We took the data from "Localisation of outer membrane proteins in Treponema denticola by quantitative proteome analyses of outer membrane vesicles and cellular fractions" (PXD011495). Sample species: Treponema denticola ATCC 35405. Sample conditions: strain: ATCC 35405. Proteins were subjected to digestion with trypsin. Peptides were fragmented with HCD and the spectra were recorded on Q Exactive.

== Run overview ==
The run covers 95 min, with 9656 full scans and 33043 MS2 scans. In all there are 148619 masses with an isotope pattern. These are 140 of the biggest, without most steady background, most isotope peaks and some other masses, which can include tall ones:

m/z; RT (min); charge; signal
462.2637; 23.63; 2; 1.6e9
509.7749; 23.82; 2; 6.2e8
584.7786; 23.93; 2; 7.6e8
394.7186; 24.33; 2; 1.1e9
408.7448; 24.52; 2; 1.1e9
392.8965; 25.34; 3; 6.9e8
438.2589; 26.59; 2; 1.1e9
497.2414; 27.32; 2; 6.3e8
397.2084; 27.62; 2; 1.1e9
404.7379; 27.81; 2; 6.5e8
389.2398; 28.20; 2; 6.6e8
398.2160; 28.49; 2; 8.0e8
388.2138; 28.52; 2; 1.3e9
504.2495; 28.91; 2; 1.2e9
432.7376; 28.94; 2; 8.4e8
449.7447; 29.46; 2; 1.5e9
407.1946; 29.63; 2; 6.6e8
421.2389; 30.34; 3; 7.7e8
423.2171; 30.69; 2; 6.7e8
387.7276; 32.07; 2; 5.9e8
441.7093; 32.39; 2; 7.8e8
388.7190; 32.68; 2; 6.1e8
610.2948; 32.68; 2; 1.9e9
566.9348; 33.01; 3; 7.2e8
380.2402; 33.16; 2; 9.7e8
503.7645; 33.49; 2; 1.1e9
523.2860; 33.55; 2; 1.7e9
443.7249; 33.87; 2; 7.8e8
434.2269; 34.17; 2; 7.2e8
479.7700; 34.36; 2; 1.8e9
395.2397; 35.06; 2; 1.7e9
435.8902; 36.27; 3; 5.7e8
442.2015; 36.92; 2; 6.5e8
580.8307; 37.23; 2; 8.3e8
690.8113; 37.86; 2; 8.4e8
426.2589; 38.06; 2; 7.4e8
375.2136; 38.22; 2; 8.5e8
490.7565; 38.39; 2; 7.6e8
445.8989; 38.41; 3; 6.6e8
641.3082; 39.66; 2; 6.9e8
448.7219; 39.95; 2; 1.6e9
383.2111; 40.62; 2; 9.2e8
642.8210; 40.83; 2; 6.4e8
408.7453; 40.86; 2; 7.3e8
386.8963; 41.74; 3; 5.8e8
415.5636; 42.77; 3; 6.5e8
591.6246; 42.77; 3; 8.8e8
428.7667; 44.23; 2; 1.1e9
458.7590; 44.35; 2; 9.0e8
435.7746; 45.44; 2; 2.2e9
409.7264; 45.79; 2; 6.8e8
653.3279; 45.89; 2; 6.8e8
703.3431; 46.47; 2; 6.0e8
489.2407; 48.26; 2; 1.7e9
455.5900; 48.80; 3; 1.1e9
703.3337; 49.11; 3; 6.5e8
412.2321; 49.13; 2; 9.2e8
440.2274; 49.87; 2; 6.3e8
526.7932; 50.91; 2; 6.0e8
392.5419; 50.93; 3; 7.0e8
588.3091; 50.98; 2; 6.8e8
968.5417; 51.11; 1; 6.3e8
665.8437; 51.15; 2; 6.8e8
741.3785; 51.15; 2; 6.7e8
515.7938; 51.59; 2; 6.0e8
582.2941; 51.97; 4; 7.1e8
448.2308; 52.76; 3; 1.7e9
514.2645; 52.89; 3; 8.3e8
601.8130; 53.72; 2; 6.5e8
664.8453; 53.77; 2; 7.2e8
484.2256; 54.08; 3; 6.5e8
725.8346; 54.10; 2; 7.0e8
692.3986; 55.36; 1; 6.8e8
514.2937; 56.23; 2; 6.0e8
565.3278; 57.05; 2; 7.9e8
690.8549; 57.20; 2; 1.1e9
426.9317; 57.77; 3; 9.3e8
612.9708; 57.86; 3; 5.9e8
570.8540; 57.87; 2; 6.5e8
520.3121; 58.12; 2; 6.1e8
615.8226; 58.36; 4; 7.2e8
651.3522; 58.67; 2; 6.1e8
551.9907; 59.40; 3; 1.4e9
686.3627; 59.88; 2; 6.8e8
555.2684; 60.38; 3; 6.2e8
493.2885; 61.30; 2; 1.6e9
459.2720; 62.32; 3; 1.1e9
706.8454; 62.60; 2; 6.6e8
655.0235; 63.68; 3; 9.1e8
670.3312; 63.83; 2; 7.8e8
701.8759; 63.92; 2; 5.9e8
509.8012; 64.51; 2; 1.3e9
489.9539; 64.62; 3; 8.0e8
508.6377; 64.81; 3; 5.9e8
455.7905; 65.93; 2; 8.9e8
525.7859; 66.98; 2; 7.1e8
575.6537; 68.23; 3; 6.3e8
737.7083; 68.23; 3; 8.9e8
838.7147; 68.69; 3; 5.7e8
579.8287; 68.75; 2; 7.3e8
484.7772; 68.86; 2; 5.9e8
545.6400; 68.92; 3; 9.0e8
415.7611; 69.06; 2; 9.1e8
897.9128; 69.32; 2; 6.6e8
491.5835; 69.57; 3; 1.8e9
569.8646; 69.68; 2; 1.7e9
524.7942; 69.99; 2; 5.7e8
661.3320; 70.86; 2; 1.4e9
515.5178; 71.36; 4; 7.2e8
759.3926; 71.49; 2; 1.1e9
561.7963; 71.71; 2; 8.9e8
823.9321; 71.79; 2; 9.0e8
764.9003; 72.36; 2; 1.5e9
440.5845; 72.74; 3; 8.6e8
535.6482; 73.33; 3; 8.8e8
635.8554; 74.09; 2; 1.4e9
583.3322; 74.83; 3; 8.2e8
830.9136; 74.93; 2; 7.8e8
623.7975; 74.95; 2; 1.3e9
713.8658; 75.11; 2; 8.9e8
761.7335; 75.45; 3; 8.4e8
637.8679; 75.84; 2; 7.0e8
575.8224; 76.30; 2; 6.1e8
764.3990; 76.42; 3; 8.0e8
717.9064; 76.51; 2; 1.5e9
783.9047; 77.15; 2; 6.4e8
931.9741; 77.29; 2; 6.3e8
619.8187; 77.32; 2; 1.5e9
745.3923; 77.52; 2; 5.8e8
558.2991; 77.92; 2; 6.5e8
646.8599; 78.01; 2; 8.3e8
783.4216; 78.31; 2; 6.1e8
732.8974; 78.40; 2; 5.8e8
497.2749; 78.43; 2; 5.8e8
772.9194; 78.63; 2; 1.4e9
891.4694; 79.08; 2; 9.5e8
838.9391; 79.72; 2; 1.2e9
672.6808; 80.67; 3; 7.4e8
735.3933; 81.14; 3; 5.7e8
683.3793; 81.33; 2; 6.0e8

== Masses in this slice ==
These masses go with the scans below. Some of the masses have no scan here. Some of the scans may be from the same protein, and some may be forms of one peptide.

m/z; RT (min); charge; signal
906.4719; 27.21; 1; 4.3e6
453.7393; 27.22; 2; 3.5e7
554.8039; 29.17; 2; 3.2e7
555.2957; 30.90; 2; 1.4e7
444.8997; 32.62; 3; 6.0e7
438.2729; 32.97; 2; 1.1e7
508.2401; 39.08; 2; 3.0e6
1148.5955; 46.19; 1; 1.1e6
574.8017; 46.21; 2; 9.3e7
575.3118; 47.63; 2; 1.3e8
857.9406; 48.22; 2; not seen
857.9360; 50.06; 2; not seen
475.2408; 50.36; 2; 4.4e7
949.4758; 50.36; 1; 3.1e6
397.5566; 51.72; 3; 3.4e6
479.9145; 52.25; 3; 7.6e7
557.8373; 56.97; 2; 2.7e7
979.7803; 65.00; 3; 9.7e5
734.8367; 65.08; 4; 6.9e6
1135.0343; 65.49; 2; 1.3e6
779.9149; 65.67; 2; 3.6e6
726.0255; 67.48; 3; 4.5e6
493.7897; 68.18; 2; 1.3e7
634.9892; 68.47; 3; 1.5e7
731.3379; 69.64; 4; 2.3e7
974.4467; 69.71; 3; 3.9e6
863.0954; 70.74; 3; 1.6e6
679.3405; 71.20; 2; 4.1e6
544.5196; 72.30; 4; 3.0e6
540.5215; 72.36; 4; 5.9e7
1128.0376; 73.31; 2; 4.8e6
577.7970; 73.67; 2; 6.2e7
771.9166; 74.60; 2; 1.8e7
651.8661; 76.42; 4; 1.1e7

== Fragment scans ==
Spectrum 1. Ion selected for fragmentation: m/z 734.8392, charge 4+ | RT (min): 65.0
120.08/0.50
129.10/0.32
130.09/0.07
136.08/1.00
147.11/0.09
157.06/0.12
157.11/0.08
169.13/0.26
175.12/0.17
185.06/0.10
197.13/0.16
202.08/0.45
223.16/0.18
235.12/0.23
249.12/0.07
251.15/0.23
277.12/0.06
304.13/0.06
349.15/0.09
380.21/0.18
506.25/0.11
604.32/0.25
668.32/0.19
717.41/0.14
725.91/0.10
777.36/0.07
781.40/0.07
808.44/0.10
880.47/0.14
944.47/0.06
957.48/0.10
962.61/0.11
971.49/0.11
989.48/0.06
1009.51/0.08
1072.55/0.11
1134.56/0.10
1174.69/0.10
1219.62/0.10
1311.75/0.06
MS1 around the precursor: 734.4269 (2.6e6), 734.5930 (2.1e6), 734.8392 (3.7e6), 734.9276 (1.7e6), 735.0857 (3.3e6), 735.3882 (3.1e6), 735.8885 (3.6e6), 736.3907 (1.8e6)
Ranking:
1. SNFSGSYTDPHINEADKEYLGAAFM[Oxidation]R, probability 0.90
From: Outer membrane protein beta-barrel domain-containing protein (TDE_2567, Q73K24)
Peak assignments: {"Imm-F": 120.08, "Imm-Y": 136.08, "y1-H2O": 157.11, "y1": 175.12, "b2-NH3": 185.06, "b2": 202.08, "internal HI-CO": 223.16, "internal PH": 235.12, "internal HI": 251.15, "b3": 349.15, "y13+++": 506.25, "y6-CH4SO": 604.32, "y6": 668.32, "y7-CH4SO": 717.41, "y7": 781.40, "y8-CH4SO": 880.47, "y8": 944.47, "y17-CH4SO++": 957.48, "y17++": 989.48, "y9-CH4SO": 1009.51}

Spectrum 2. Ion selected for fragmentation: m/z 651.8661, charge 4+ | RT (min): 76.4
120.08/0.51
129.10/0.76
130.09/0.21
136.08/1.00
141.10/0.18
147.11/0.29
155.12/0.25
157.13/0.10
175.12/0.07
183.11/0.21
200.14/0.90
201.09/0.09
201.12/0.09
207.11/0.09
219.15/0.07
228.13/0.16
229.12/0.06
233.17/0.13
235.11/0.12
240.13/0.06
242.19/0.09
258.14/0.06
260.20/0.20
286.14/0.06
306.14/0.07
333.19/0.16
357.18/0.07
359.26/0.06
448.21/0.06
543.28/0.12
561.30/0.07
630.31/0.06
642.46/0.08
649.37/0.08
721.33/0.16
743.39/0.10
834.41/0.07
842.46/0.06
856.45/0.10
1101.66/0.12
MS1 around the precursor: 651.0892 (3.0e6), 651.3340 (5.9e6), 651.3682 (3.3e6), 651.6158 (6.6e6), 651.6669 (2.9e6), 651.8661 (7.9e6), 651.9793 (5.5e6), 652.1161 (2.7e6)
Ranking:
1. NIEALKEDGLYAAIDTDKGLIVLK isolated at M+2, probability 0.90
From: peptidylprolyl isomerase (TDE_2391, Q73JM6)
Peak assignments: {"y1-H2O": 129.10, "y1-NH3": 130.09, "Imm-Y": 136.08, "y1": 147.11, "a2": 200.14, "internal EA": 201.09, "internal ID-CO": 201.12, "internal YA-CO": 207.11, "b2": 228.13, "internal ID": 229.12, "internal YA": 235.11, "internal KE-H2O": 240.13, "y2-H2O": 242.19, "internal KE": 258.14, "y2": 260.20, "internal DGL": 286.14, "internal YAA": 306.14, "b3": 357.18, "y3": 359.26, "y6": 642.46, "y10": 1101.66}

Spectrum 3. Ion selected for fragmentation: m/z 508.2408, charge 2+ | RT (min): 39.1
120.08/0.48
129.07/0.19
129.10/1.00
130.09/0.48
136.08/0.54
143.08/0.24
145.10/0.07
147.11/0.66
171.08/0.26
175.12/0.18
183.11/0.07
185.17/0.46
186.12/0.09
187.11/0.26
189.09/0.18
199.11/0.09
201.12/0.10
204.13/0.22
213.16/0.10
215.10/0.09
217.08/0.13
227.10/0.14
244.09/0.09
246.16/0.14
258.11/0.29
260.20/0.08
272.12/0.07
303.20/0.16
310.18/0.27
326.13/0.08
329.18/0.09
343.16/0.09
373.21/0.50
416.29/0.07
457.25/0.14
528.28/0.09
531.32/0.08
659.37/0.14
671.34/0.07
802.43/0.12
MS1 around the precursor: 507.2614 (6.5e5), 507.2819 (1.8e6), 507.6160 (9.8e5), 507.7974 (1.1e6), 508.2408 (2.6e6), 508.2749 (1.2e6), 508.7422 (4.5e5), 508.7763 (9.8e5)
Ranking:
1. TDQE[Methyl]AFYK, probability 0.90
From: peptidylprolyl isomerase (TDE_2391, Q73JM6)
Peak assignments: {"Imm-F": 120.08, "y1-H2O": 129.10, "y1-NH3": 130.09, "Imm-Y": 136.08, "y1": 147.11, "a2": 189.09, "b2": 217.08, "y2": 310.18, "internal QE[Methyl]A": 343.16, "y3": 457.25, "y4": 528.28, "y5": 671.34}

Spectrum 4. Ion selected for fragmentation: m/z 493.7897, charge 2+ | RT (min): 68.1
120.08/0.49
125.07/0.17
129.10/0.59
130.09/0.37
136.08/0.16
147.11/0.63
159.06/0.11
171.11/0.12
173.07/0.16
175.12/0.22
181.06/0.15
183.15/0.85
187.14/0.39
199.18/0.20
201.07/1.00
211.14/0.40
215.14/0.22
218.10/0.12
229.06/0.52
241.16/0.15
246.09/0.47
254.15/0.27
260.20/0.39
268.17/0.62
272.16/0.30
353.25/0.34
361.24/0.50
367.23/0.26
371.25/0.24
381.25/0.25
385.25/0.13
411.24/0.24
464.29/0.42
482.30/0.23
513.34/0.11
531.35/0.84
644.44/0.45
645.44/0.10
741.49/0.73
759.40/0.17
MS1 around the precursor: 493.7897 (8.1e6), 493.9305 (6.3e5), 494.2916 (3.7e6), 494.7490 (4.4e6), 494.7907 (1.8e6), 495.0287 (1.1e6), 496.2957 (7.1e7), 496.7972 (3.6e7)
Ranking:
1. MNPLGLTLK, probability 0.99
From: Outer membrane protein beta-barrel domain-containing protein (TDE_2567, Q73K24)
Peak assignments: {"y1-H2O": 129.10, "y1-NH3": 130.09, "y1": 147.11, "a2": 218.10, "b2-NH3": 229.06, "b2": 246.09, "internal GLT-H2O": 254.15, "y2": 260.20, "internal PLG": 268.17, "internal GLT": 272.16, "y3": 361.24, "y7++": 371.25, "internal PLGL": 381.25, "internal LGLT": 385.25, "internal PLGLT": 482.30, "y5-H2O": 513.34, "y5": 531.35, "y7": 741.49}

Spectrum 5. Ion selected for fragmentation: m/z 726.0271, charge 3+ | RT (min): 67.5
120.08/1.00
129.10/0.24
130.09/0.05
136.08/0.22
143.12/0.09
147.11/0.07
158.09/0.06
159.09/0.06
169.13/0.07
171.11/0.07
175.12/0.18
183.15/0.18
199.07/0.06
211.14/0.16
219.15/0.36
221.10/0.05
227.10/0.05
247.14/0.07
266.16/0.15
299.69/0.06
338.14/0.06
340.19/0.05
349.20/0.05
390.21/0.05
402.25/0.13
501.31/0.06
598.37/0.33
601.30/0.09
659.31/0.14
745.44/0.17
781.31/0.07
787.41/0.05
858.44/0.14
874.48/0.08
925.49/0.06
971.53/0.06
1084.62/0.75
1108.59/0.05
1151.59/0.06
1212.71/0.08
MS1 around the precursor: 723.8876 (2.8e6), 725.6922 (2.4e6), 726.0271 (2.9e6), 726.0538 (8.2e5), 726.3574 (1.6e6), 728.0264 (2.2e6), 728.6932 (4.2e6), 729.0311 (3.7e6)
Ranking:
1. VFDDSDM[Oxidation]HKPLEFPVGLGR isolated at M+1, probability 0.95
From: peptidylprolyl isomerase (TDE_2391, Q73JM6)
Peak assignments: {"Imm-F": 120.08, "internal GL-CO": 143.12, "y1-NH3": 158.09, "internal GL": 171.11, "y1": 175.12, "internal PL-CO": 183.15, "internal PL": 211.14, "a2": 219.15, "b2": 247.14, "internal HK": 266.16, "y6++": 299.69, "internal PLE": 340.19, "y4": 402.25, "y5": 501.31, "y6": 598.37, "y7": 745.44, "y8": 874.48, "y10": 1084.62, "y11": 1212.71}

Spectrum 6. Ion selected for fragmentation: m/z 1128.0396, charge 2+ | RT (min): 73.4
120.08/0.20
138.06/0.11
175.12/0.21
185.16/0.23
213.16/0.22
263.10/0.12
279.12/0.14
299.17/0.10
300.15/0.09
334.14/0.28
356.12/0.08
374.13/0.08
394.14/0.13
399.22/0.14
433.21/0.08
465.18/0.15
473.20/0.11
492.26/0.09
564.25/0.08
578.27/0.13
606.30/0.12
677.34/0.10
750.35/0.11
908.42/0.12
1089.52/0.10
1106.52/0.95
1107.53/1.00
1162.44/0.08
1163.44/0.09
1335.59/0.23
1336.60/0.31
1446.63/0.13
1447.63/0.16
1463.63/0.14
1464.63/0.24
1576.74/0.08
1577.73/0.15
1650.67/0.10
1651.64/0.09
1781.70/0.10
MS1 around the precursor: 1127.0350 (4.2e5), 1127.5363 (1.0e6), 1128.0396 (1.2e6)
Ranking:
1. VIADFMIQGGDPTGTGSGGPGYR isolated at M+2, probability 0.99
From: peptidylprolyl isomerase (TDE_2391, Q73JM6)
Peak assignments: {"Imm-F": 120.08, "y1": 175.12, "a2": 185.16, "b2": 213.16, "internal DF": 263.10, "internal FM": 279.12, "internal IQG": 299.17, "internal IAD": 300.15, "internal ADF": 334.14, "internal DFM": 394.14, "b4": 399.22, "internal ADFM": 465.18, "y4": 492.26, "y6": 606.30, "b6": 677.34, "y8": 750.35, "y10": 908.42, "y12": 1106.52, "y12 isotope": 1107.53, "y15": 1335.59, "y15 isotope": 1336.60, "y16-NH3": 1446.63, "y16-NH3 isotope": 1447.63, "y16": 1463.63, "y16 isotope": 1464.63, "y17": 1576.74, "y17 isotope": 1577.73}

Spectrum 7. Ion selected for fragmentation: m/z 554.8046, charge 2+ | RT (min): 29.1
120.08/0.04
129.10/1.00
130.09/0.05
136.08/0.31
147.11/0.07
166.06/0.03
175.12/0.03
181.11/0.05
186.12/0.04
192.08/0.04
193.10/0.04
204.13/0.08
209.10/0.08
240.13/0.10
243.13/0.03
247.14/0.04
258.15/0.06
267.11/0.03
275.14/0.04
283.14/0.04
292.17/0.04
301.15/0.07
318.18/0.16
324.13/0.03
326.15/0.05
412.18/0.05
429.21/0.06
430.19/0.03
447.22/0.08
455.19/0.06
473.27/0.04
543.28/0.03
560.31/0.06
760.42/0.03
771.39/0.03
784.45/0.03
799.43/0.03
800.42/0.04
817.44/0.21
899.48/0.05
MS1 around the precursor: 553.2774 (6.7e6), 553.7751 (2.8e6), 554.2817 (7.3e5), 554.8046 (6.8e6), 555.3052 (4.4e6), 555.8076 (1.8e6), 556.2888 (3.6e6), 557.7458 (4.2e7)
Ranking:
1. YKGSLLENGK, probability 0.99
From: peptidylprolyl isomerase (TDE_2391, Q73JM6)
Peak assignments: {"y1-H2O": 129.10, "y1-NH3": 130.09, "Imm-Y": 136.08, "y1": 147.11, "y2-H2O": 186.12, "y2": 204.13, "internal GSL-H2O": 240.13, "internal LE": 243.13, "internal GSL": 258.15, "b2-NH3": 275.14, "b2": 292.17, "y3-NH3": 301.15, "y3": 318.18, "y4-H2O": 429.21, "y4-NH3": 430.19, "y4": 447.22, "y9++": 473.27, "y5-NH3": 543.28, "y5": 560.31, "y7": 760.42, "y8-H2O": 799.43, "y8-NH3": 800.42, "y8": 817.44}

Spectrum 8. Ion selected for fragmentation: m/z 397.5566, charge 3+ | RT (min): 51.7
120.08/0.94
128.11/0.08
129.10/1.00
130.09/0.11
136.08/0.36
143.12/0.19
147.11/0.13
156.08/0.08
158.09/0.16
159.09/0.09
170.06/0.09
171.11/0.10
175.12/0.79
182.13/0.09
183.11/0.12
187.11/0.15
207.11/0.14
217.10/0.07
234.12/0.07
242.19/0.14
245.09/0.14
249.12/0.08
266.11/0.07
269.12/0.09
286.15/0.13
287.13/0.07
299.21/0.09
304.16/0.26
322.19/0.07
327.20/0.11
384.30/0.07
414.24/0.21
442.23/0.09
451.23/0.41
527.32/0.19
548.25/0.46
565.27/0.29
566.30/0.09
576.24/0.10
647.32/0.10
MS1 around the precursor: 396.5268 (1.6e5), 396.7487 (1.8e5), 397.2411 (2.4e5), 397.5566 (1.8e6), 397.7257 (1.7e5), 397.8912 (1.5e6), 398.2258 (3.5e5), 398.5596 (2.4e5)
Ranking:
1. LKGIDVNFER, probability 0.98
From: Outer membrane protein beta-barrel domain-containing protein (TDE_2567, Q73K24)
Peak assignments: {"Imm-F": 120.08, "internal GI-CO": 143.12, "y1-NH3": 158.09, "internal GI": 171.11, "y1": 175.12, "b2": 242.19, "y2-NH3": 287.13, "b3": 299.21, "y2": 304.16, "internal KGID": 414.24, "internal IDVN": 442.23, "y3": 451.23, "b5": 527.32, "y4-NH3": 548.25, "y4": 565.27, "y5-NH3": 647.32}

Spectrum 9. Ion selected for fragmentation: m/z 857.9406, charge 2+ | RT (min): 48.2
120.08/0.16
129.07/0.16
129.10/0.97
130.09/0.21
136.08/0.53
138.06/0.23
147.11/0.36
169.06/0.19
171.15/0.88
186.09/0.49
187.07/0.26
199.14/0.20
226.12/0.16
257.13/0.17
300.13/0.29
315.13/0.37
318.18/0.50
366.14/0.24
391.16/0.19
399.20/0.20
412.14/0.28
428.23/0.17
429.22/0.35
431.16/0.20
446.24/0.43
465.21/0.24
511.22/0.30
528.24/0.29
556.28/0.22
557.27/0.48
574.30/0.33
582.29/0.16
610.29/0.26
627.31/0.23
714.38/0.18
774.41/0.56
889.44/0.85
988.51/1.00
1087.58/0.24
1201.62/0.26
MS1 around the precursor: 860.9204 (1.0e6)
Ranking:
1. VVEGQNVVDSIQQGNK isolated at M+1, probability 0.90
From: peptidylprolyl isomerase (TDE_2391, Q73JM6)
Peak assignments: {"y1-H2O": 129.10, "y1-NH3": 130.09, "y1": 147.11, "internal EG-H2O": 169.06, "a2": 171.15, "internal GQ": 186.09, "internal EG": 187.07, "b2": 199.14, "internal QQ": 257.13, "internal GQN": 300.13, "internal EGQ": 315.13, "y3": 318.18, "internal GQNV": 399.20, "y4-H2O": 428.23, "y4": 446.24, "y5-NH3": 557.27, "y5": 574.30, "b6-NH3": 610.29, "b6": 627.31, "y7": 774.41, "y8": 889.44, "y9": 988.51, "y10": 1087.58, "y11": 1201.62}

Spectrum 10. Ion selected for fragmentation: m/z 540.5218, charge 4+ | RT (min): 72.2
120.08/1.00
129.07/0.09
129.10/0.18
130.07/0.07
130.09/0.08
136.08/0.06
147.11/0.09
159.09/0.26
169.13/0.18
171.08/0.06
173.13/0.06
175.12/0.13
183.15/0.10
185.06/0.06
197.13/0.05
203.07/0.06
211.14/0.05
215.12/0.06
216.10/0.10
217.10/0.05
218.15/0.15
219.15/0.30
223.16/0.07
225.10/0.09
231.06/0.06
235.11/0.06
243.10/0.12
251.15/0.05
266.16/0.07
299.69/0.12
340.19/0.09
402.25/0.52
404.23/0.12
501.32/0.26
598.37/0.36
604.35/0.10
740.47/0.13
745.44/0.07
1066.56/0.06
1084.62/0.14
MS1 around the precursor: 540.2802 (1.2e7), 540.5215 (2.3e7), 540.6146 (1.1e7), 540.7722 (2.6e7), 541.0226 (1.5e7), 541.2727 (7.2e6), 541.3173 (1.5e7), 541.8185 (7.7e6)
Ranking:
1. VFDDSDMHKPLEFPVGLGR, probability 0.90
From: peptidylprolyl isomerase (TDE_2391, Q73JM6)
Peak assignments: {"Imm-F": 120.08, "internal PV-CO": 169.13, "y1": 175.12, "internal PL-CO": 183.15, "internal DS-H2O": 185.06, "internal PV": 197.13, "internal DS": 203.07, "internal PL": 211.14, "y2-NH3": 215.12, "a2": 219.15, "internal DD": 231.06, "internal HK": 266.16, "y6++": 299.69, "internal PLE": 340.19, "y4": 402.25, "y5": 501.32, "y6": 598.37, "y7": 745.44, "y10": 1084.62}

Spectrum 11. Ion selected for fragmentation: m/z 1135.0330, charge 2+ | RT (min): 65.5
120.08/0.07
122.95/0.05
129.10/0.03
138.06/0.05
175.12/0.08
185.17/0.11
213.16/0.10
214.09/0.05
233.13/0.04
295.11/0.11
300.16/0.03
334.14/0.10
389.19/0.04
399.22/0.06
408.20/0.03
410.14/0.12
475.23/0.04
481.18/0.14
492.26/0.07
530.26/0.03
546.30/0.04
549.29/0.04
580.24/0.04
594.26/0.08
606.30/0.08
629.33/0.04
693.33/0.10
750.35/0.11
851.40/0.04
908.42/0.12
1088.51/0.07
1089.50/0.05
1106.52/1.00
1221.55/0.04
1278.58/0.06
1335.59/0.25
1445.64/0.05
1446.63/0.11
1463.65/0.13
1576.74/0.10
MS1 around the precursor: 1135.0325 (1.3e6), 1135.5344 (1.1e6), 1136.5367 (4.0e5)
Ranking:
1. VIADFM[Oxidation]IQGGDPTGTGSGGPGYR, probability 0.99
From: peptidylprolyl isomerase (TDE_2391, Q73JM6)
Peak assignments: {"Imm-F": 120.08, "y1": 175.12, "a2": 185.17, "b2": 213.16, "internal FM[Oxidation]": 295.11, "internal IAD": 300.16, "internal ADF": 334.14, "internal M[Oxidation]IQ": 389.19, "b4": 399.22, "internal FM[Oxidation]I": 408.20, "internal DFM[Oxidation]": 410.14, "y4-NH3": 475.23, "internal ADFM[Oxidation]": 481.18, "y4": 492.26, "b5": 546.30, "y6": 606.30, "b6-CH4SO": 629.33, "b6": 693.33, "y8": 750.35, "y9": 851.40, "y10": 908.42, "y12-H2O": 1088.51, "y12-NH3": 1089.50, "y12": 1106.52, "y13": 1221.55, "y14": 1278.58, "y15": 1335.59, "y16-H2O": 1445.64, "y16-NH3": 1446.63, "y16": 1463.65, "b16": 1576.74}

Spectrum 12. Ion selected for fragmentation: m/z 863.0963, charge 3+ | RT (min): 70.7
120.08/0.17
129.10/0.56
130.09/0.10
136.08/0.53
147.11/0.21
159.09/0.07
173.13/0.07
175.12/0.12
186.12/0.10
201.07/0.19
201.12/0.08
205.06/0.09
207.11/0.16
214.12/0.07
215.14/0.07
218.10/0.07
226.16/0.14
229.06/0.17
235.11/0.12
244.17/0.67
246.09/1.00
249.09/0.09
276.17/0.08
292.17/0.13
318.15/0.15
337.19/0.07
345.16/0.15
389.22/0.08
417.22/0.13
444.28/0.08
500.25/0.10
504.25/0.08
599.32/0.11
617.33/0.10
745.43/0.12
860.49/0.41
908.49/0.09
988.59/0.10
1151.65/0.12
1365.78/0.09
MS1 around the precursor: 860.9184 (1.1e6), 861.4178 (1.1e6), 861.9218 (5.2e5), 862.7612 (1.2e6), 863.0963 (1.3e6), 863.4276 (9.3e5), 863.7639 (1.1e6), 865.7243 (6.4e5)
Ranking:
1. MNVTM[Oxidation]GSYASYTIYKPGYVSLPK isolated at M+1, probability 0.90
From: Outer membrane protein beta-barrel domain-containing protein (TDE_2567, Q73K24)
Peak assignments: {"y1-H2O": 129.10, "y1-NH3": 130.09, "Imm-Y": 136.08, "y1": 147.11, "internal VT-CO": 173.13, "internal NV-CO": 186.12, "internal VT": 201.12, "internal M[Oxidation]G": 205.06, "internal YA-CO": 207.11, "internal NV": 214.12, "internal TI": 215.14, "a2": 218.10, "y2-H2O": 226.16, "b2-NH3": 229.06, "internal YA": 235.11, "y2": 244.17, "b2": 246.09, "internal TM[Oxidation]": 249.09, "internal YK": 292.17, "internal PGY": 318.15, "b3": 345.16, "internal YKP": 389.22, "internal PGYV": 417.22, "y4": 444.28, "internal PGYVS": 504.25, "internal PGYVSL": 617.33, "y7-H2O": 745.43, "y8": 860.49, "y9": 988.59, "y10": 1151.65, "y12": 1365.78}

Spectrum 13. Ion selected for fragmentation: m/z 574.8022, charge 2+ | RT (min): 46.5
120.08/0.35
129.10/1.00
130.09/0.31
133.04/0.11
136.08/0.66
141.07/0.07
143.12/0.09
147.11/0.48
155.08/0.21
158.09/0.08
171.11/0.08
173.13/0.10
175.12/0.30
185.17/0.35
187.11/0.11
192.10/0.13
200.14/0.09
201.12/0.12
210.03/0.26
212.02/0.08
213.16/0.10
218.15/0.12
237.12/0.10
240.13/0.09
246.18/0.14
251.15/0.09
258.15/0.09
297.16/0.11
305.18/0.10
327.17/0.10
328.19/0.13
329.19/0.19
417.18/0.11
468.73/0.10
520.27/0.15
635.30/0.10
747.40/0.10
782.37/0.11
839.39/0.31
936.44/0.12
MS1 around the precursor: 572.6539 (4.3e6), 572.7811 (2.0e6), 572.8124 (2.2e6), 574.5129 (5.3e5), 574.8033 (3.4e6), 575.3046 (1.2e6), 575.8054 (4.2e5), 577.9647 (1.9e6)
Ranking:
1. VIPGFDSQSAK, probability 0.99
From: peptidylprolyl isomerase (TDE_2391, Q73JM6)
Peak assignments: {"Imm-F": 120.08, "y1-H2O": 129.10, "y1-NH3": 130.09, "y1": 147.11, "a2": 185.17, "y2-H2O": 200.14, "y2-NH3": 201.12, "b2": 213.16, "y2": 218.15, "y3": 305.18, "internal PGFD": 417.18, "y9++": 468.73, "y5": 520.27, "y6": 635.30, "y7": 782.37, "y8": 839.39, "y9": 936.44}

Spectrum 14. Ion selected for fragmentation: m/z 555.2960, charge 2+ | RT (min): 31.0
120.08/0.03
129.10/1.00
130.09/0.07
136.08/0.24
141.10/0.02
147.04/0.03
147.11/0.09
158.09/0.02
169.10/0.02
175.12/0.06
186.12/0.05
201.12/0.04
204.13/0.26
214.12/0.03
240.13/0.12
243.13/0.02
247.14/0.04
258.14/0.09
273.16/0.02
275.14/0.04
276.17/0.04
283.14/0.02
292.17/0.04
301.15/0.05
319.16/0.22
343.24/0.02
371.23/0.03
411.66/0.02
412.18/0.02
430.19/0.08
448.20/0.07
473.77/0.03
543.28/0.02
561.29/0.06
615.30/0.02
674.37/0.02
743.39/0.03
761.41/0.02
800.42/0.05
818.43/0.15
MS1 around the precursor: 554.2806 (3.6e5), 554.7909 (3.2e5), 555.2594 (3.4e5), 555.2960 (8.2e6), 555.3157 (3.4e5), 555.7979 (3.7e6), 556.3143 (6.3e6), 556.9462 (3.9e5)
Against scan 7, this peptide measures about 0.98 Da heavier. The peaks in common include scan 7's b2, y1 and y2. Moved by the same mass: scan 7's y3 to 319.16, y4 to 448.20, y5 to 561.29, y7 to 761.41, y8 to 818.43.
Ranking:
1. YKGSLLEN[Deamidated]GK, probability 0.99
From: peptidylprolyl isomerase (TDE_2391, Q73JM6)
Peak assignments: {"y1-H2O": 129.10, "y1-NH3": 130.09, "Imm-Y": 136.08, "y1": 147.11, "y2-H2O": 186.12, "internal SL": 201.12, "y2": 204.13, "internal GSL-H2O": 240.13, "internal LE": 243.13, "internal GSL": 258.14, "internal KGS": 273.16, "b2-NH3": 275.14, "b2": 292.17, "y3-H2O": 301.15, "y3": 319.16, "internal GSLL": 371.23, "y4-H2O": 430.19, "y4": 448.20, "y9++": 473.77, "y5-H2O": 543.28, "y5": 561.29, "y6": 674.37, "y7-H2O": 743.39, "y7": 761.41, "y8-H2O": 800.42, "y8": 818.43}

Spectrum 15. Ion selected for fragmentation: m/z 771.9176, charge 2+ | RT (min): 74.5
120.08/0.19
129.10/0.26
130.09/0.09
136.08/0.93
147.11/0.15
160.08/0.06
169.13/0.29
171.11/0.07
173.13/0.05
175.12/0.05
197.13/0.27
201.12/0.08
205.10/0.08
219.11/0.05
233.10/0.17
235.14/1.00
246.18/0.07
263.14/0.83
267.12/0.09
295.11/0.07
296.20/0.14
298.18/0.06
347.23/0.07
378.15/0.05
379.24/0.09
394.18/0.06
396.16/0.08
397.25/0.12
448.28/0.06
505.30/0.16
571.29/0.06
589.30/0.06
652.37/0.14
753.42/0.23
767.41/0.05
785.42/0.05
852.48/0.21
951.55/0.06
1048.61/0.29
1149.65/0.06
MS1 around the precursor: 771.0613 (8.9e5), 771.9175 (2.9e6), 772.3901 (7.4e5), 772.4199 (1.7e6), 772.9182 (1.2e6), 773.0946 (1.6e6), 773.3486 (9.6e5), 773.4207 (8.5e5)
Ranking:
1. VYMTPVVTFGTTVK, probability 0.99
From: Outer membrane protein beta-barrel domain-containing protein (TDE_2567, Q73K24)
Peak assignments: {"Imm-F": 120.08, "y1-H2O": 129.10, "y1-NH3": 130.09, "Imm-Y": 136.08, "y1": 147.11, "internal PV-CO": 169.13, "internal VT-CO": 173.13, "internal PV": 197.13, "internal VT": 201.12, "internal MT-CO": 205.10, "internal MT": 233.10, "a2": 235.14, "y2": 246.18, "b2": 263.14, "internal YM-CO": 267.12, "internal YM": 295.11, "internal PVV": 296.20, "internal TPV": 298.18, "y3": 347.23, "internal YMT-H2O": 378.15, "b3": 394.18, "internal YMT": 396.16, "internal TPVV": 397.25, "y4": 448.28, "y5": 505.30, "y6": 652.37, "y7": 753.42, "y8": 852.48, "y9": 951.55, "y10": 1048.61, "y11": 1149.65}

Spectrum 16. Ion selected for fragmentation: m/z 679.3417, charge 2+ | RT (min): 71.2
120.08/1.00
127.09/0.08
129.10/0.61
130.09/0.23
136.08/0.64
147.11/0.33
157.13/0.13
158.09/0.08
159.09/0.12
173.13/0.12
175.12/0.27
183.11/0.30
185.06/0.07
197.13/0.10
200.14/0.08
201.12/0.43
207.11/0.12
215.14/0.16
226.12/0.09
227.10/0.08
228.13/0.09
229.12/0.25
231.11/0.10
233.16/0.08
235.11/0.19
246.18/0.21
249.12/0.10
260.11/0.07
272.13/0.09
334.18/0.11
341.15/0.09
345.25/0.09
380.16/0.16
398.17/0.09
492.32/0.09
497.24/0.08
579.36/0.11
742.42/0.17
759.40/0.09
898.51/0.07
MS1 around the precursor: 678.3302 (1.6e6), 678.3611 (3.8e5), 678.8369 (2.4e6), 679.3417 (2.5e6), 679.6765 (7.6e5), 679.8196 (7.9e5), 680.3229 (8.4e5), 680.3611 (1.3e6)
Ranking:
1. LDDDGVYSFVVK isolated at M+1, probability 0.99
From: peptidylprolyl isomerase (TDE_2391, Q73JM6)
Peak assignments: {"Imm-F": 120.08, "y1-H2O": 129.10, "y1-NH3": 130.09, "Imm-Y": 136.08, "y1": 147.11, "a2": 201.12, "internal SF-CO": 207.11, "b2": 229.12, "internal SF": 235.11, "y2": 246.18, "internal DGV": 272.13, "internal SFV": 334.18, "y3": 345.25, "internal YSF-H2O": 380.16, "internal YSF": 398.17, "y4": 492.32, "internal VYSF": 497.24, "y5": 579.36, "y6": 742.42, "y8": 898.51}

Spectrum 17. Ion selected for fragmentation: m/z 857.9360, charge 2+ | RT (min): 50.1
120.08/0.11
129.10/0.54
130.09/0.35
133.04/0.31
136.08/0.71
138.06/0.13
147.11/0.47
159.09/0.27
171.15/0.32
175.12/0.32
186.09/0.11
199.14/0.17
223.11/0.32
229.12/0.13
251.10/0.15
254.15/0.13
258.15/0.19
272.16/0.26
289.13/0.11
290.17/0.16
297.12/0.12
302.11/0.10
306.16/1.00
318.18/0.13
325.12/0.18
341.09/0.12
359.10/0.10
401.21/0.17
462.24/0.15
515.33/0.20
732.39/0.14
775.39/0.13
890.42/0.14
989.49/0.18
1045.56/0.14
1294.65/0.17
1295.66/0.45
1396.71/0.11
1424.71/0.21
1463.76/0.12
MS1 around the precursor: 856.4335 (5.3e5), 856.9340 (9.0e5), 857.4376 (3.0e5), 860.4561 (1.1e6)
Ranking:
1. VVEGQNVVDSIQQ[Deamidated]GNK, probability 0.40
2. VVEGQNVVDSIQ[Deamidated]QGNK, probability 0.30
3. VVEGQNVVDSIQQGN[Deamidated]K, probability 0.20
The fragments leave the site open.
From: peptidylprolyl isomerase (TDE_2391, Q73JM6)
Peak assignments, assuming the first: {"y1-H2O": 129.10, "y1-NH3": 130.09, "y1": 147.11, "a2": 171.15, "b2": 199.14, "y3": 318.18, "internal VVDS": 401.21, "y7": 775.39, "y8": 890.42, "y9": 989.49}

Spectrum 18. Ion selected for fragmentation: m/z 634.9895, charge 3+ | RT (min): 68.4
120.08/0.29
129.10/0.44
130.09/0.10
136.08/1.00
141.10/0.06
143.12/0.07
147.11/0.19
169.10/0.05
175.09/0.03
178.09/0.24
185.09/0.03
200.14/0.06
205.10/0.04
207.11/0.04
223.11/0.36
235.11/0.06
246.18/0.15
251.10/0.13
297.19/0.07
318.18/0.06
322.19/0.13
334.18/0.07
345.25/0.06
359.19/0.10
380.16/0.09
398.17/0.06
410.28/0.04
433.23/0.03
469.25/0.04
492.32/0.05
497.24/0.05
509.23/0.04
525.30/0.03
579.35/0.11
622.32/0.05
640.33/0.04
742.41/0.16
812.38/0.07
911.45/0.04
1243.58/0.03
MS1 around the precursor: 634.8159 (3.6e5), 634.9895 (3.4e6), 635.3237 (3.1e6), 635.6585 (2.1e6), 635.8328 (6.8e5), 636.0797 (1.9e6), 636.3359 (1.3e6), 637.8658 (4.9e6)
Ranking:
1. YSPAKLDDDGVYSFVVK, probability 0.99
From: peptidylprolyl isomerase (TDE_2391, Q73JM6)
Peak assignments: {"Imm-F": 120.08, "y1-H2O": 129.10, "y1-NH3": 130.09, "Imm-Y": 136.08, "internal PA-CO": 141.10, "y1": 147.11, "internal PA": 169.10, "internal SP": 185.09, "internal AK": 200.14, "internal SF-CO": 207.11, "a2": 223.11, "internal SF": 235.11, "y2": 246.18, "b2": 251.10, "internal PAK": 297.19, "internal SFV": 334.18, "y3": 345.25, "internal YSF": 398.17, "internal PAKL": 410.28, "y4": 492.32, "internal VYSF": 497.24, "internal PAKLD": 525.30, "y5": 579.35, "internal PAKLDD": 640.33, "y6": 742.41, "y11": 1243.58}

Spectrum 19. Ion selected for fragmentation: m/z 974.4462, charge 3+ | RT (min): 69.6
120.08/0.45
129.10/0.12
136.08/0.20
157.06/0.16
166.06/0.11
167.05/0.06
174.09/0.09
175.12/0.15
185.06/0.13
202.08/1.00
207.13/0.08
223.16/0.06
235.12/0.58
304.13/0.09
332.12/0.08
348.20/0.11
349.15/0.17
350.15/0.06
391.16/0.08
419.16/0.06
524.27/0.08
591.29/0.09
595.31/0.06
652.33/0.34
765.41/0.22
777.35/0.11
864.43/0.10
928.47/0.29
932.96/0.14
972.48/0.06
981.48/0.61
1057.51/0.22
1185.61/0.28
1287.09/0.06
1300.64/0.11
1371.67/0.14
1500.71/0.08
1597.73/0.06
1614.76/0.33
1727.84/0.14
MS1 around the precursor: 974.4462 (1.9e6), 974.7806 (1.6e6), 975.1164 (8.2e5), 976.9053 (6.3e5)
Ranking:
1. SNFSGSYTDPHINEADKEYLGAAFMR isolated at M+1, probability 0.99
From: Outer membrane protein beta-barrel domain-containing protein (TDE_2567, Q73K24)
Peak assignments: {"Imm-F": 120.08, "Imm-Y": 136.08, "a2": 174.09, "y1": 175.12, "b2-NH3": 185.06, "b2": 202.08, "internal PH": 235.12, "b3-NH3": 332.12, "internal PHI": 348.20, "b3": 349.15, "internal DPH": 350.15, "b4-NH3": 419.16, "y4": 524.27, "internal PHINE": 591.29, "y5": 595.31, "y6": 652.33, "y7": 765.41, "y15++": 864.43, "y8": 928.47, "y16++": 932.96, "y17-H2O++": 972.48, "y17++": 981.48, "y9": 1057.51, "y10": 1185.61, "y11": 1300.64, "y12": 1371.67, "y13": 1500.71, "y14-NH3": 1597.73, "y14": 1614.76, "y15": 1727.84}

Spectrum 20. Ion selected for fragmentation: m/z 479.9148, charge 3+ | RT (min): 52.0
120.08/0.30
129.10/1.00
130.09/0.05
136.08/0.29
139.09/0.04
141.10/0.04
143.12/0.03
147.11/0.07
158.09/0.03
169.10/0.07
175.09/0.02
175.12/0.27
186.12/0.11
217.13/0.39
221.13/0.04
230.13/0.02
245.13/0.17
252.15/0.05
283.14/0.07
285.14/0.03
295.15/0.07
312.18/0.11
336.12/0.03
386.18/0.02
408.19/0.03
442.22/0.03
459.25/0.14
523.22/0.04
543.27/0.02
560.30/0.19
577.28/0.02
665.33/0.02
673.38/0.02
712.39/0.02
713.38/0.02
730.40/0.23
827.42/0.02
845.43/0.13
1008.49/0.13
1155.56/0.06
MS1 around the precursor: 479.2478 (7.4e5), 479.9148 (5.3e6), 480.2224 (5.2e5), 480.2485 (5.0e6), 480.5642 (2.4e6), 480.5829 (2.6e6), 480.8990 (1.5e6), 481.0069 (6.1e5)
Ranking:
1. GKPFYDGLTFHR, probability 0.98
From: peptidylprolyl isomerase (TDE_2391, Q73JM6)
Peak assignments: {"Imm-F": 120.08, "Imm-Y": 136.08, "y1-NH3": 158.09, "b2-NH3": 169.10, "y1": 175.12, "b2": 186.12, "internal PF-CO": 217.13, "y3++": 230.13, "internal PF": 245.13, "internal FH": 285.14, "y2-NH3": 295.15, "y2": 312.18, "internal YDG": 336.12, "internal TFH": 386.18, "internal PFY": 408.19, "y3-NH3": 442.22, "y3": 459.25, "internal PFYD": 523.22, "y4-NH3": 543.27, "y4": 560.30, "y5": 673.38, "y6-H2O": 712.39, "y6-NH3": 713.38, "y6": 730.40, "y7-H2O": 827.42, "y7": 845.43, "y8": 1008.49, "y9": 1155.56}

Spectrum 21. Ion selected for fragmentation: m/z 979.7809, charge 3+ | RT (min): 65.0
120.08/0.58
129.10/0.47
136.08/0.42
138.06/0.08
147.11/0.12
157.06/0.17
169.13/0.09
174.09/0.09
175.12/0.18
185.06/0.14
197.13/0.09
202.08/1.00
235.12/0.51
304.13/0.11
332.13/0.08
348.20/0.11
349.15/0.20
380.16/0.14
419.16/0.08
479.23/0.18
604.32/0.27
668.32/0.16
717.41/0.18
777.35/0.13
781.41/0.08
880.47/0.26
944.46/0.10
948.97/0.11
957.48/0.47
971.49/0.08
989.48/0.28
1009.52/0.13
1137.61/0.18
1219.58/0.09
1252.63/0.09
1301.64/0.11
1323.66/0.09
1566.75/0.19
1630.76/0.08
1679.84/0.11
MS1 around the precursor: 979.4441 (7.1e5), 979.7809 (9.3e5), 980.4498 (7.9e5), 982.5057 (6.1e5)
Ranking:
1. SNFSGSYTDPHINEADKEYLGAAFM[Oxidation]R isolated at M+1, probability 0.90
From: Outer membrane protein beta-barrel domain-containing protein (TDE_2567, Q73K24)
Peak assignments: {"Imm-F": 120.08, "Imm-Y": 136.08, "a2": 174.09, "y1": 175.12, "b2-NH3": 185.06, "b2": 202.08, "internal PH": 235.12, "b3-NH3": 332.13, "internal PHI": 348.20, "b3": 349.15, "b4-NH3": 419.16, "y6-CH4SO": 604.32, "y6": 668.32, "y7-CH4SO": 717.41, "y7": 781.41, "y8-CH4SO": 880.47, "y8": 944.46, "y17-CH4SO++": 957.48, "y17++": 989.48, "y9-CH4SO": 1009.52, "y10-CH4SO": 1137.61, "y11-CH4SO": 1252.63, "y12-CH4SO": 1323.66, "y14-CH4SO": 1566.75, "y14": 1630.76, "y15-CH4SO": 1679.84}

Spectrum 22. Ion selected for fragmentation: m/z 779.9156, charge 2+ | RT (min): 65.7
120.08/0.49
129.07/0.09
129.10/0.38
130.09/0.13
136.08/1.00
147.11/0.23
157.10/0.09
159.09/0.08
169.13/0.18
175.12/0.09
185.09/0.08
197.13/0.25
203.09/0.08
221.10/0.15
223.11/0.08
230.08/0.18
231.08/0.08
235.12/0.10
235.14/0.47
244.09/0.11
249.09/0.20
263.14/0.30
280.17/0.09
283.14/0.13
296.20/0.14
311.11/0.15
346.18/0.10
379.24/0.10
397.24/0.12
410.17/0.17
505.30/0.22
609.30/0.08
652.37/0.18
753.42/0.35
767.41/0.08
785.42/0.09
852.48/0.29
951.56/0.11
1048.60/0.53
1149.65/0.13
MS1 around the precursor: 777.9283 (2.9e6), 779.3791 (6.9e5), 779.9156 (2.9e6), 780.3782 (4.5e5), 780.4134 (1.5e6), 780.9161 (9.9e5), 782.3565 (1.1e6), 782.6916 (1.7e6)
Against scan 15, the neutral mass is about 16.00 Da heavier. Shared peaks include that scan's y1, y5, y6, y7, y8, y9, y10 and y11. Shifted by that mass: that scan's b3 to 410.17.
Ranking:
1. VYM[Oxidation]TPVVTFGTTVK, probability 0.99
From: Outer membrane protein beta-barrel domain-containing protein (TDE_2567, Q73K24)
Peak assignments: {"Imm-F": 120.08, "y1-H2O": 129.10, "y1-NH3": 130.09, "Imm-Y": 136.08, "y1": 147.11, "internal PV-CO": 169.13, "internal PV": 197.13, "internal M[Oxidation]T-CO": 221.10, "internal M[Oxidation]T-H2O": 231.08, "a2": 235.14, "internal M[Oxidation]T": 249.09, "b2": 263.14, "internal PVV": 296.20, "internal YM[Oxidation]": 311.11, "b3-CH4SO": 346.18, "internal TPVV": 397.24, "b3": 410.17, "y5": 505.30, "y6": 652.37, "y7": 753.42, "y8": 852.48, "y9": 951.56, "y10": 1048.60, "y11": 1149.65}

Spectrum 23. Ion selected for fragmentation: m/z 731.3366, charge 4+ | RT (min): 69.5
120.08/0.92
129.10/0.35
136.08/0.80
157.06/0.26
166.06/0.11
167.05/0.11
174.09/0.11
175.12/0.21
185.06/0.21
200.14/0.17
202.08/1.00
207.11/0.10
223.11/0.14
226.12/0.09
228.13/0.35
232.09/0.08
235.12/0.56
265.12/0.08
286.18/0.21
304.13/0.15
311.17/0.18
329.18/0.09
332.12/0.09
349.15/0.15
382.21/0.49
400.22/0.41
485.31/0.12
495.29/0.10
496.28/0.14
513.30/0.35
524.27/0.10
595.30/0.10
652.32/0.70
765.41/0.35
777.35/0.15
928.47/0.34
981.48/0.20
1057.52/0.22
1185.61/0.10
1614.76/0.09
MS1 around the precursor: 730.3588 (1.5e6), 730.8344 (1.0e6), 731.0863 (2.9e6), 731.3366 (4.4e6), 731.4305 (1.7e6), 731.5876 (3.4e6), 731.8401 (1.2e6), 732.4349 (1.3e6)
Ranking:
1. SNFSGSYTDPHINEADKEYLGAAFMR isolated at M+2, probability 0.90
From: Outer membrane protein beta-barrel domain-containing protein (TDE_2567, Q73K24)
Peak assignments: {"Imm-F": 120.08, "Imm-Y": 136.08, "a2": 174.09, "y1": 175.12, "b2-NH3": 185.06, "internal IN-CO": 200.14, "b2": 202.08, "internal IN": 228.13, "internal SGS": 232.09, "internal PH": 235.12, "internal YT": 265.12, "b3-NH3": 332.12, "b3": 349.15, "y4": 524.27, "y5": 595.30, "y6": 652.32, "y7": 765.41, "y8": 928.47, "y17++": 981.48, "y9": 1057.52, "y10": 1185.61, "y14": 1614.76}

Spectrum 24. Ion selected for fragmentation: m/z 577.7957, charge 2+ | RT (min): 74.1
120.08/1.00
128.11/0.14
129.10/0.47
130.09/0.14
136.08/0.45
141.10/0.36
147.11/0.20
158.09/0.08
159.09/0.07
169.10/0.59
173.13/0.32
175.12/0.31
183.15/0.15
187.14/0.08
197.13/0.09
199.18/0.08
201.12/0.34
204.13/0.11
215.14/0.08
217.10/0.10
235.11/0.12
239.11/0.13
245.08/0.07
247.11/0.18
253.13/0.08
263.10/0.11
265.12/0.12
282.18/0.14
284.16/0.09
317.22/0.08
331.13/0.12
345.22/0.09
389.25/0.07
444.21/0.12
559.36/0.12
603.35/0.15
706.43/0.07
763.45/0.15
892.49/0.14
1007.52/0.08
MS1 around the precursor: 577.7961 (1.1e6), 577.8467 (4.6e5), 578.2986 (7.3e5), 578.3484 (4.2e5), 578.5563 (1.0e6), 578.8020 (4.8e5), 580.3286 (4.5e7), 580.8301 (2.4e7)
Ranking:
1. FDEGFTLGLR, probability 0.99
From: Outer membrane protein beta-barrel domain-containing protein (TDE_2567, Q73K24)
Peak assignments: {"Imm-F": 120.08, "y1-NH3": 158.09, "y1": 175.12, "a2": 235.11, "b2": 263.10, "y3": 345.22, "y5": 559.36, "y6": 706.43, "y7": 763.45, "y8": 892.49, "y9": 1007.52}

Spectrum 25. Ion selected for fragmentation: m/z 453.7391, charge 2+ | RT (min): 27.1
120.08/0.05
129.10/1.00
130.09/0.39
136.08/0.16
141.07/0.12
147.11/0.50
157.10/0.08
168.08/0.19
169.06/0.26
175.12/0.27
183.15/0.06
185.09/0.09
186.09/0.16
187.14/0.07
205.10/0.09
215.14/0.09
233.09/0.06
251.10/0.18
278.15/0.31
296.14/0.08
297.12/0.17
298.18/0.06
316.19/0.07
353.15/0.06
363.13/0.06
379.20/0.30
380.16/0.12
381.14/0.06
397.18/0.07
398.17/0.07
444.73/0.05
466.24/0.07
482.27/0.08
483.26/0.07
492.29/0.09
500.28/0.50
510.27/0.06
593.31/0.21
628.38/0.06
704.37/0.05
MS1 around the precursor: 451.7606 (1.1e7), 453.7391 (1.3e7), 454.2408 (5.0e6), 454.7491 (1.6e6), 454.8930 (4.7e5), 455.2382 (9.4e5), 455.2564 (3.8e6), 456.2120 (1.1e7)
Ranking:
1. QGQTLTMK, probability 0.99
From: peptidylprolyl isomerase (TDE_2391, Q73JM6)
Peak assignments: {"y1-H2O": 129.10, "y1-NH3": 130.09, "y1": 147.11, "b2-H2O": 168.08, "b2-NH3": 169.06, "b2": 186.09, "internal TL-CO": 187.14, "internal TM-CO": 205.10, "internal TL": 215.14, "internal TM": 233.09, "y2": 278.15, "b3-H2O": 296.14, "b3-NH3": 297.12, "internal TLT-H2O": 298.18, "internal TLT": 316.19, "y3": 379.20, "b4-H2O": 397.18, "b4-NH3": 398.17, "parent-H2O++": 444.73, "y4": 492.29, "b5-H2O": 510.27, "y6-NH3": 704.37}

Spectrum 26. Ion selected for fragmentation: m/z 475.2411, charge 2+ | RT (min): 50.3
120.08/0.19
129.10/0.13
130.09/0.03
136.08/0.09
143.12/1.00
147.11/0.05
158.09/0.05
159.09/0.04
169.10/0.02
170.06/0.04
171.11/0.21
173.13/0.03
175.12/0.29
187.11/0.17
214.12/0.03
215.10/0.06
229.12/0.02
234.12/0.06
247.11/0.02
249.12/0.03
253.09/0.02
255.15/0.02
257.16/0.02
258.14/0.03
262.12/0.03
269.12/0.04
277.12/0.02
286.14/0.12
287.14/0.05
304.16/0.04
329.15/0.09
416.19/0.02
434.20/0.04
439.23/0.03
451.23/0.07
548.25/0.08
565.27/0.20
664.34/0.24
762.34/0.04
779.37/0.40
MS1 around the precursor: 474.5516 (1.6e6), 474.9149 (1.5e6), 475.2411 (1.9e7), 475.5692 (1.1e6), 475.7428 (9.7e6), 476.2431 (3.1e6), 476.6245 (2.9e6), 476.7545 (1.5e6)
Compared with scan 8, this peptide measures about 241.18 Da lighter. Shared peaks include scan 8's y1, y2, y3 and y4. Shifted by that mass: that scan's b5 to 286.14 (b3 here).
Ranking:
1. GIDVNFER, probability 0.99
From: Outer membrane protein beta-barrel domain-containing protein (TDE_2567, Q73K24)
Peak assignments: {"Imm-F": 120.08, "a2": 143.12, "y1-NH3": 158.09, "b2": 171.11, "y1": 175.12, "internal DV-CO": 187.11, "internal VN": 214.12, "internal DV": 215.10, "internal ID": 229.12, "internal NF-CO": 234.12, "internal FE-CO": 249.12, "a3": 258.14, "internal NF": 262.12, "internal FE": 277.12, "b3": 286.14, "y2-NH3": 287.14, "y2": 304.16, "internal DVN": 329.15, "y3-NH3": 434.20, "y3": 451.23, "y4-NH3": 548.25, "y4": 565.27, "y5": 664.34, "y6-NH3": 762.34, "y6": 779.37}

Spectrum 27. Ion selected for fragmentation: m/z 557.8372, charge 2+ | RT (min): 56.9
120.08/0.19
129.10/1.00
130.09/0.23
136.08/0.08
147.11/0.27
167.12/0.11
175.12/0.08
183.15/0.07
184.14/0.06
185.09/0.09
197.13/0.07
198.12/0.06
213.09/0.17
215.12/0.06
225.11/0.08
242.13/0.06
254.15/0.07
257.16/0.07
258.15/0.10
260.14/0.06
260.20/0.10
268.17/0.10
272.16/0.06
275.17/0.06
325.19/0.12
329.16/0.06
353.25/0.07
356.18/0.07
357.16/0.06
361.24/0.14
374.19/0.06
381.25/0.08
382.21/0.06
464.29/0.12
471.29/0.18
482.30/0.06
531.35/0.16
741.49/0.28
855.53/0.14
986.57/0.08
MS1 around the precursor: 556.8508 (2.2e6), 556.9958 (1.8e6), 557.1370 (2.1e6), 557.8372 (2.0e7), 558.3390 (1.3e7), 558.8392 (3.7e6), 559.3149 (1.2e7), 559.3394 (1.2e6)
Compared with scan 4, the neutral mass is about 128.10 Da heavier. Shared peaks include that scan's y1, y2, y3, y5 and y7. Shifted by that mass: scan 4's b2 to 374.19 (b3 here).
Ranking:
1. KMNPLGLTLK, probability 0.99
From: Outer membrane protein beta-barrel domain-containing protein (TDE_2567, Q73K24)
Peak assignments: {"y1-H2O": 129.10, "y1-NH3": 130.09, "y1": 147.11, "b2-H2O": 242.13, "internal GLT-H2O": 254.15, "b2": 260.14, "y2": 260.20, "internal PLG": 268.17, "internal GLT": 272.16, "internal NPL": 325.19, "b3-H2O": 356.18, "b3-NH3": 357.16, "y3": 361.24, "b3": 374.19, "internal PLGL": 381.25, "internal NPLG": 382.21, "internal PLGLT": 482.30, "y5": 531.35, "y7": 741.49, "y8": 855.53, "y9": 986.57}

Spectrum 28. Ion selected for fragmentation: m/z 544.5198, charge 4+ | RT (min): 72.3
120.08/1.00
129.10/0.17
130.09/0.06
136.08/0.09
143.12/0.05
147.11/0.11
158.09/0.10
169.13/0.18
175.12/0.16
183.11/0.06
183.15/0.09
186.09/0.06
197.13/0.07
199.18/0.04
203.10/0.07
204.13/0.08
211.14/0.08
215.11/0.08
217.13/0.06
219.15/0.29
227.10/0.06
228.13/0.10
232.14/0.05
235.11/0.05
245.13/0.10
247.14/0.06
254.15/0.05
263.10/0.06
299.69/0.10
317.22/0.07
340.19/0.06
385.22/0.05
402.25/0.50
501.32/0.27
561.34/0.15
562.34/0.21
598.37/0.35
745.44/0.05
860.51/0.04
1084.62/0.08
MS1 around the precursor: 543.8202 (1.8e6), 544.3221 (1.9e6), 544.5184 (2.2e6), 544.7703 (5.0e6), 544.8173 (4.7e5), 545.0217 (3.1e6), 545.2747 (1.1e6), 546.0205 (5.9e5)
Relative to scan 10, this peptide measures about 15.99 Da heavier. Recurring here: that scan's y1, y4, y5, y6, y6++, y7 and y10.
Ranking:
1. VFDDSDM[Oxidation]HKPLEFPVGLGR, probability 0.90
From: peptidylprolyl isomerase (TDE_2391, Q73JM6)
Peak assignments: {"Imm-F": 120.08, "y1-NH3": 158.09, "internal PV-CO": 169.13, "y1": 175.12, "internal PL-CO": 183.15, "internal PV": 197.13, "internal PL": 211.14, "y2-NH3": 215.11, "internal FP-CO": 217.13, "a2": 219.15, "internal GLG": 228.13, "y2": 232.14, "internal FD-CO": 235.11, "internal FP": 245.13, "b2": 247.14, "internal PVG": 254.15, "internal FD": 263.10, "y6++": 299.69, "internal PLE": 340.19, "y4-NH3": 385.22, "y4": 402.25, "y5": 501.32, "y6": 598.37, "y7": 745.44, "y10": 1084.62}

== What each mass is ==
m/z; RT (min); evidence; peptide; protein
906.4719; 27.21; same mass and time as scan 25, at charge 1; QGQTLTMK; peptidylprolyl isomerase (Q73JM6)
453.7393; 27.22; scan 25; QGQTLTMK; peptidylprolyl isomerase (Q73JM6)
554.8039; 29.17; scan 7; YKGSLLENGK; peptidylprolyl isomerase (Q73JM6)
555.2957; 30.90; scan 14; YKGSLLEN[Deamidated]GK; peptidylprolyl isomerase (Q73JM6)
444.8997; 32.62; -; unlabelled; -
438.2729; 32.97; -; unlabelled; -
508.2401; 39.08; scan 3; TDQE[Methyl]AFYK; peptidylprolyl isomerase (Q73JM6)
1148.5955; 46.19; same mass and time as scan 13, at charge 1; VIPGFDSQSAK; peptidylprolyl isomerase (Q73JM6)
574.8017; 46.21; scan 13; VIPGFDSQSAK; peptidylprolyl isomerase (Q73JM6)
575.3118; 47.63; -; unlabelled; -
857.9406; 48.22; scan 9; VVEGQNVVDSIQQGNK isolated at M+1; peptidylprolyl isomerase (Q73JM6)
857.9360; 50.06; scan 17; VVEGQNVVDSIQQ[Deamidated]GNK (site uncertain); peptidylprolyl isomerase (Q73JM6)
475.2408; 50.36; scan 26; GIDVNFER; Outer membrane protein beta-barrel domain-containing protein (Q73K24)
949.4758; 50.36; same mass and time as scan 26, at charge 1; GIDVNFER; Outer membrane protein beta-barrel domain-containing protein (Q73K24)
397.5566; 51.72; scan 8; LKGIDVNFER; Outer membrane protein beta-barrel domain-containing protein (Q73K24)
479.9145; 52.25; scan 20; GKPFYDGLTFHR; peptidylprolyl isomerase (Q73JM6)
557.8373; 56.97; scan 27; KMNPLGLTLK; Outer membrane protein beta-barrel domain-containing protein (Q73K24)
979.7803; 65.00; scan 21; SNFSGSYTDPHINEADKEYLGAAFM[Oxidation]R isolated at M+1; Outer membrane protein beta-barrel domain-containing protein (Q73K24)
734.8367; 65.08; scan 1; SNFSGSYTDPHINEADKEYLGAAFM[Oxidation]R; Outer membrane protein beta-barrel domain-containing protein (Q73K24)
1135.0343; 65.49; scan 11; VIADFM[Oxidation]IQGGDPTGTGSGGPGYR; peptidylprolyl isomerase (Q73JM6)
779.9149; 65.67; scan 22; VYM[Oxidation]TPVVTFGTTVK; Outer membrane protein beta-barrel domain-containing protein (Q73K24)
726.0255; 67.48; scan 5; VFDDSDM[Oxidation]HKPLEFPVGLGR isolated at M+1; peptidylprolyl isomerase (Q73JM6)
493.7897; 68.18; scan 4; MNPLGLTLK; Outer membrane protein beta-barrel domain-containing protein (Q73K24)
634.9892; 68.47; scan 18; YSPAKLDDDGVYSFVVK; peptidylprolyl isomerase (Q73JM6)
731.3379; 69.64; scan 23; SNFSGSYTDPHINEADKEYLGAAFMR isolated at M+2; Outer membrane protein beta-barrel domain-containing protein (Q73K24)
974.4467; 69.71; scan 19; SNFSGSYTDPHINEADKEYLGAAFMR isolated at M+1; Outer membrane protein beta-barrel domain-containing protein (Q73K24)
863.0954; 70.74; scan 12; MNVTM[Oxidation]GSYASYTIYKPGYVSLPK isolated at M+1; Outer membrane protein beta-barrel domain-containing protein (Q73K24)
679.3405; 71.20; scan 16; LDDDGVYSFVVK isolated at M+1; peptidylprolyl isomerase (Q73JM6)
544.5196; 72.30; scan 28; VFDDSDM[Oxidation]HKPLEFPVGLGR; peptidylprolyl isomerase (Q73JM6)
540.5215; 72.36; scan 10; VFDDSDMHKPLEFPVGLGR; peptidylprolyl isomerase (Q73JM6)
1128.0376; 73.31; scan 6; VIADFMIQGGDPTGTGSGGPGYR isolated at M+2; peptidylprolyl isomerase (Q73JM6)
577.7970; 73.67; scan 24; FDEGFTLGLR; Outer membrane protein beta-barrel domain-containing protein (Q73K24)
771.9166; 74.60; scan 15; VYMTPVVTFGTTVK; Outer membrane protein beta-barrel domain-containing protein (Q73K24)
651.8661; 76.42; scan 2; NIEALKEDGLYAAIDTDKGLIVLK isolated at M+2; peptidylprolyl isomerase (Q73JM6)

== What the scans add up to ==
- Scans 1, 4, 8, 12, 15, 19, 21, 22, 23, 24, 26 and 27: 8 peptides of Outer membrane protein beta-barrel domain-containing protein (TDE_2567, Q73K24). These scans cover residues 23-58, 126-139, 204-213, 226-248 and 260-269 of its 292 residues.
- Scans 2, 3, 5, 6, 7, 9, 10, 11, 13, 14, 16, 17, 18, 20, 25 and 28: 11 peptides of peptidylprolyl isomerase (TDE_2391, Q73JM6). These scans cover residues 6-29, 55-89, 140-155, 173-180, 208-224 and 233-280 of its 322 residues.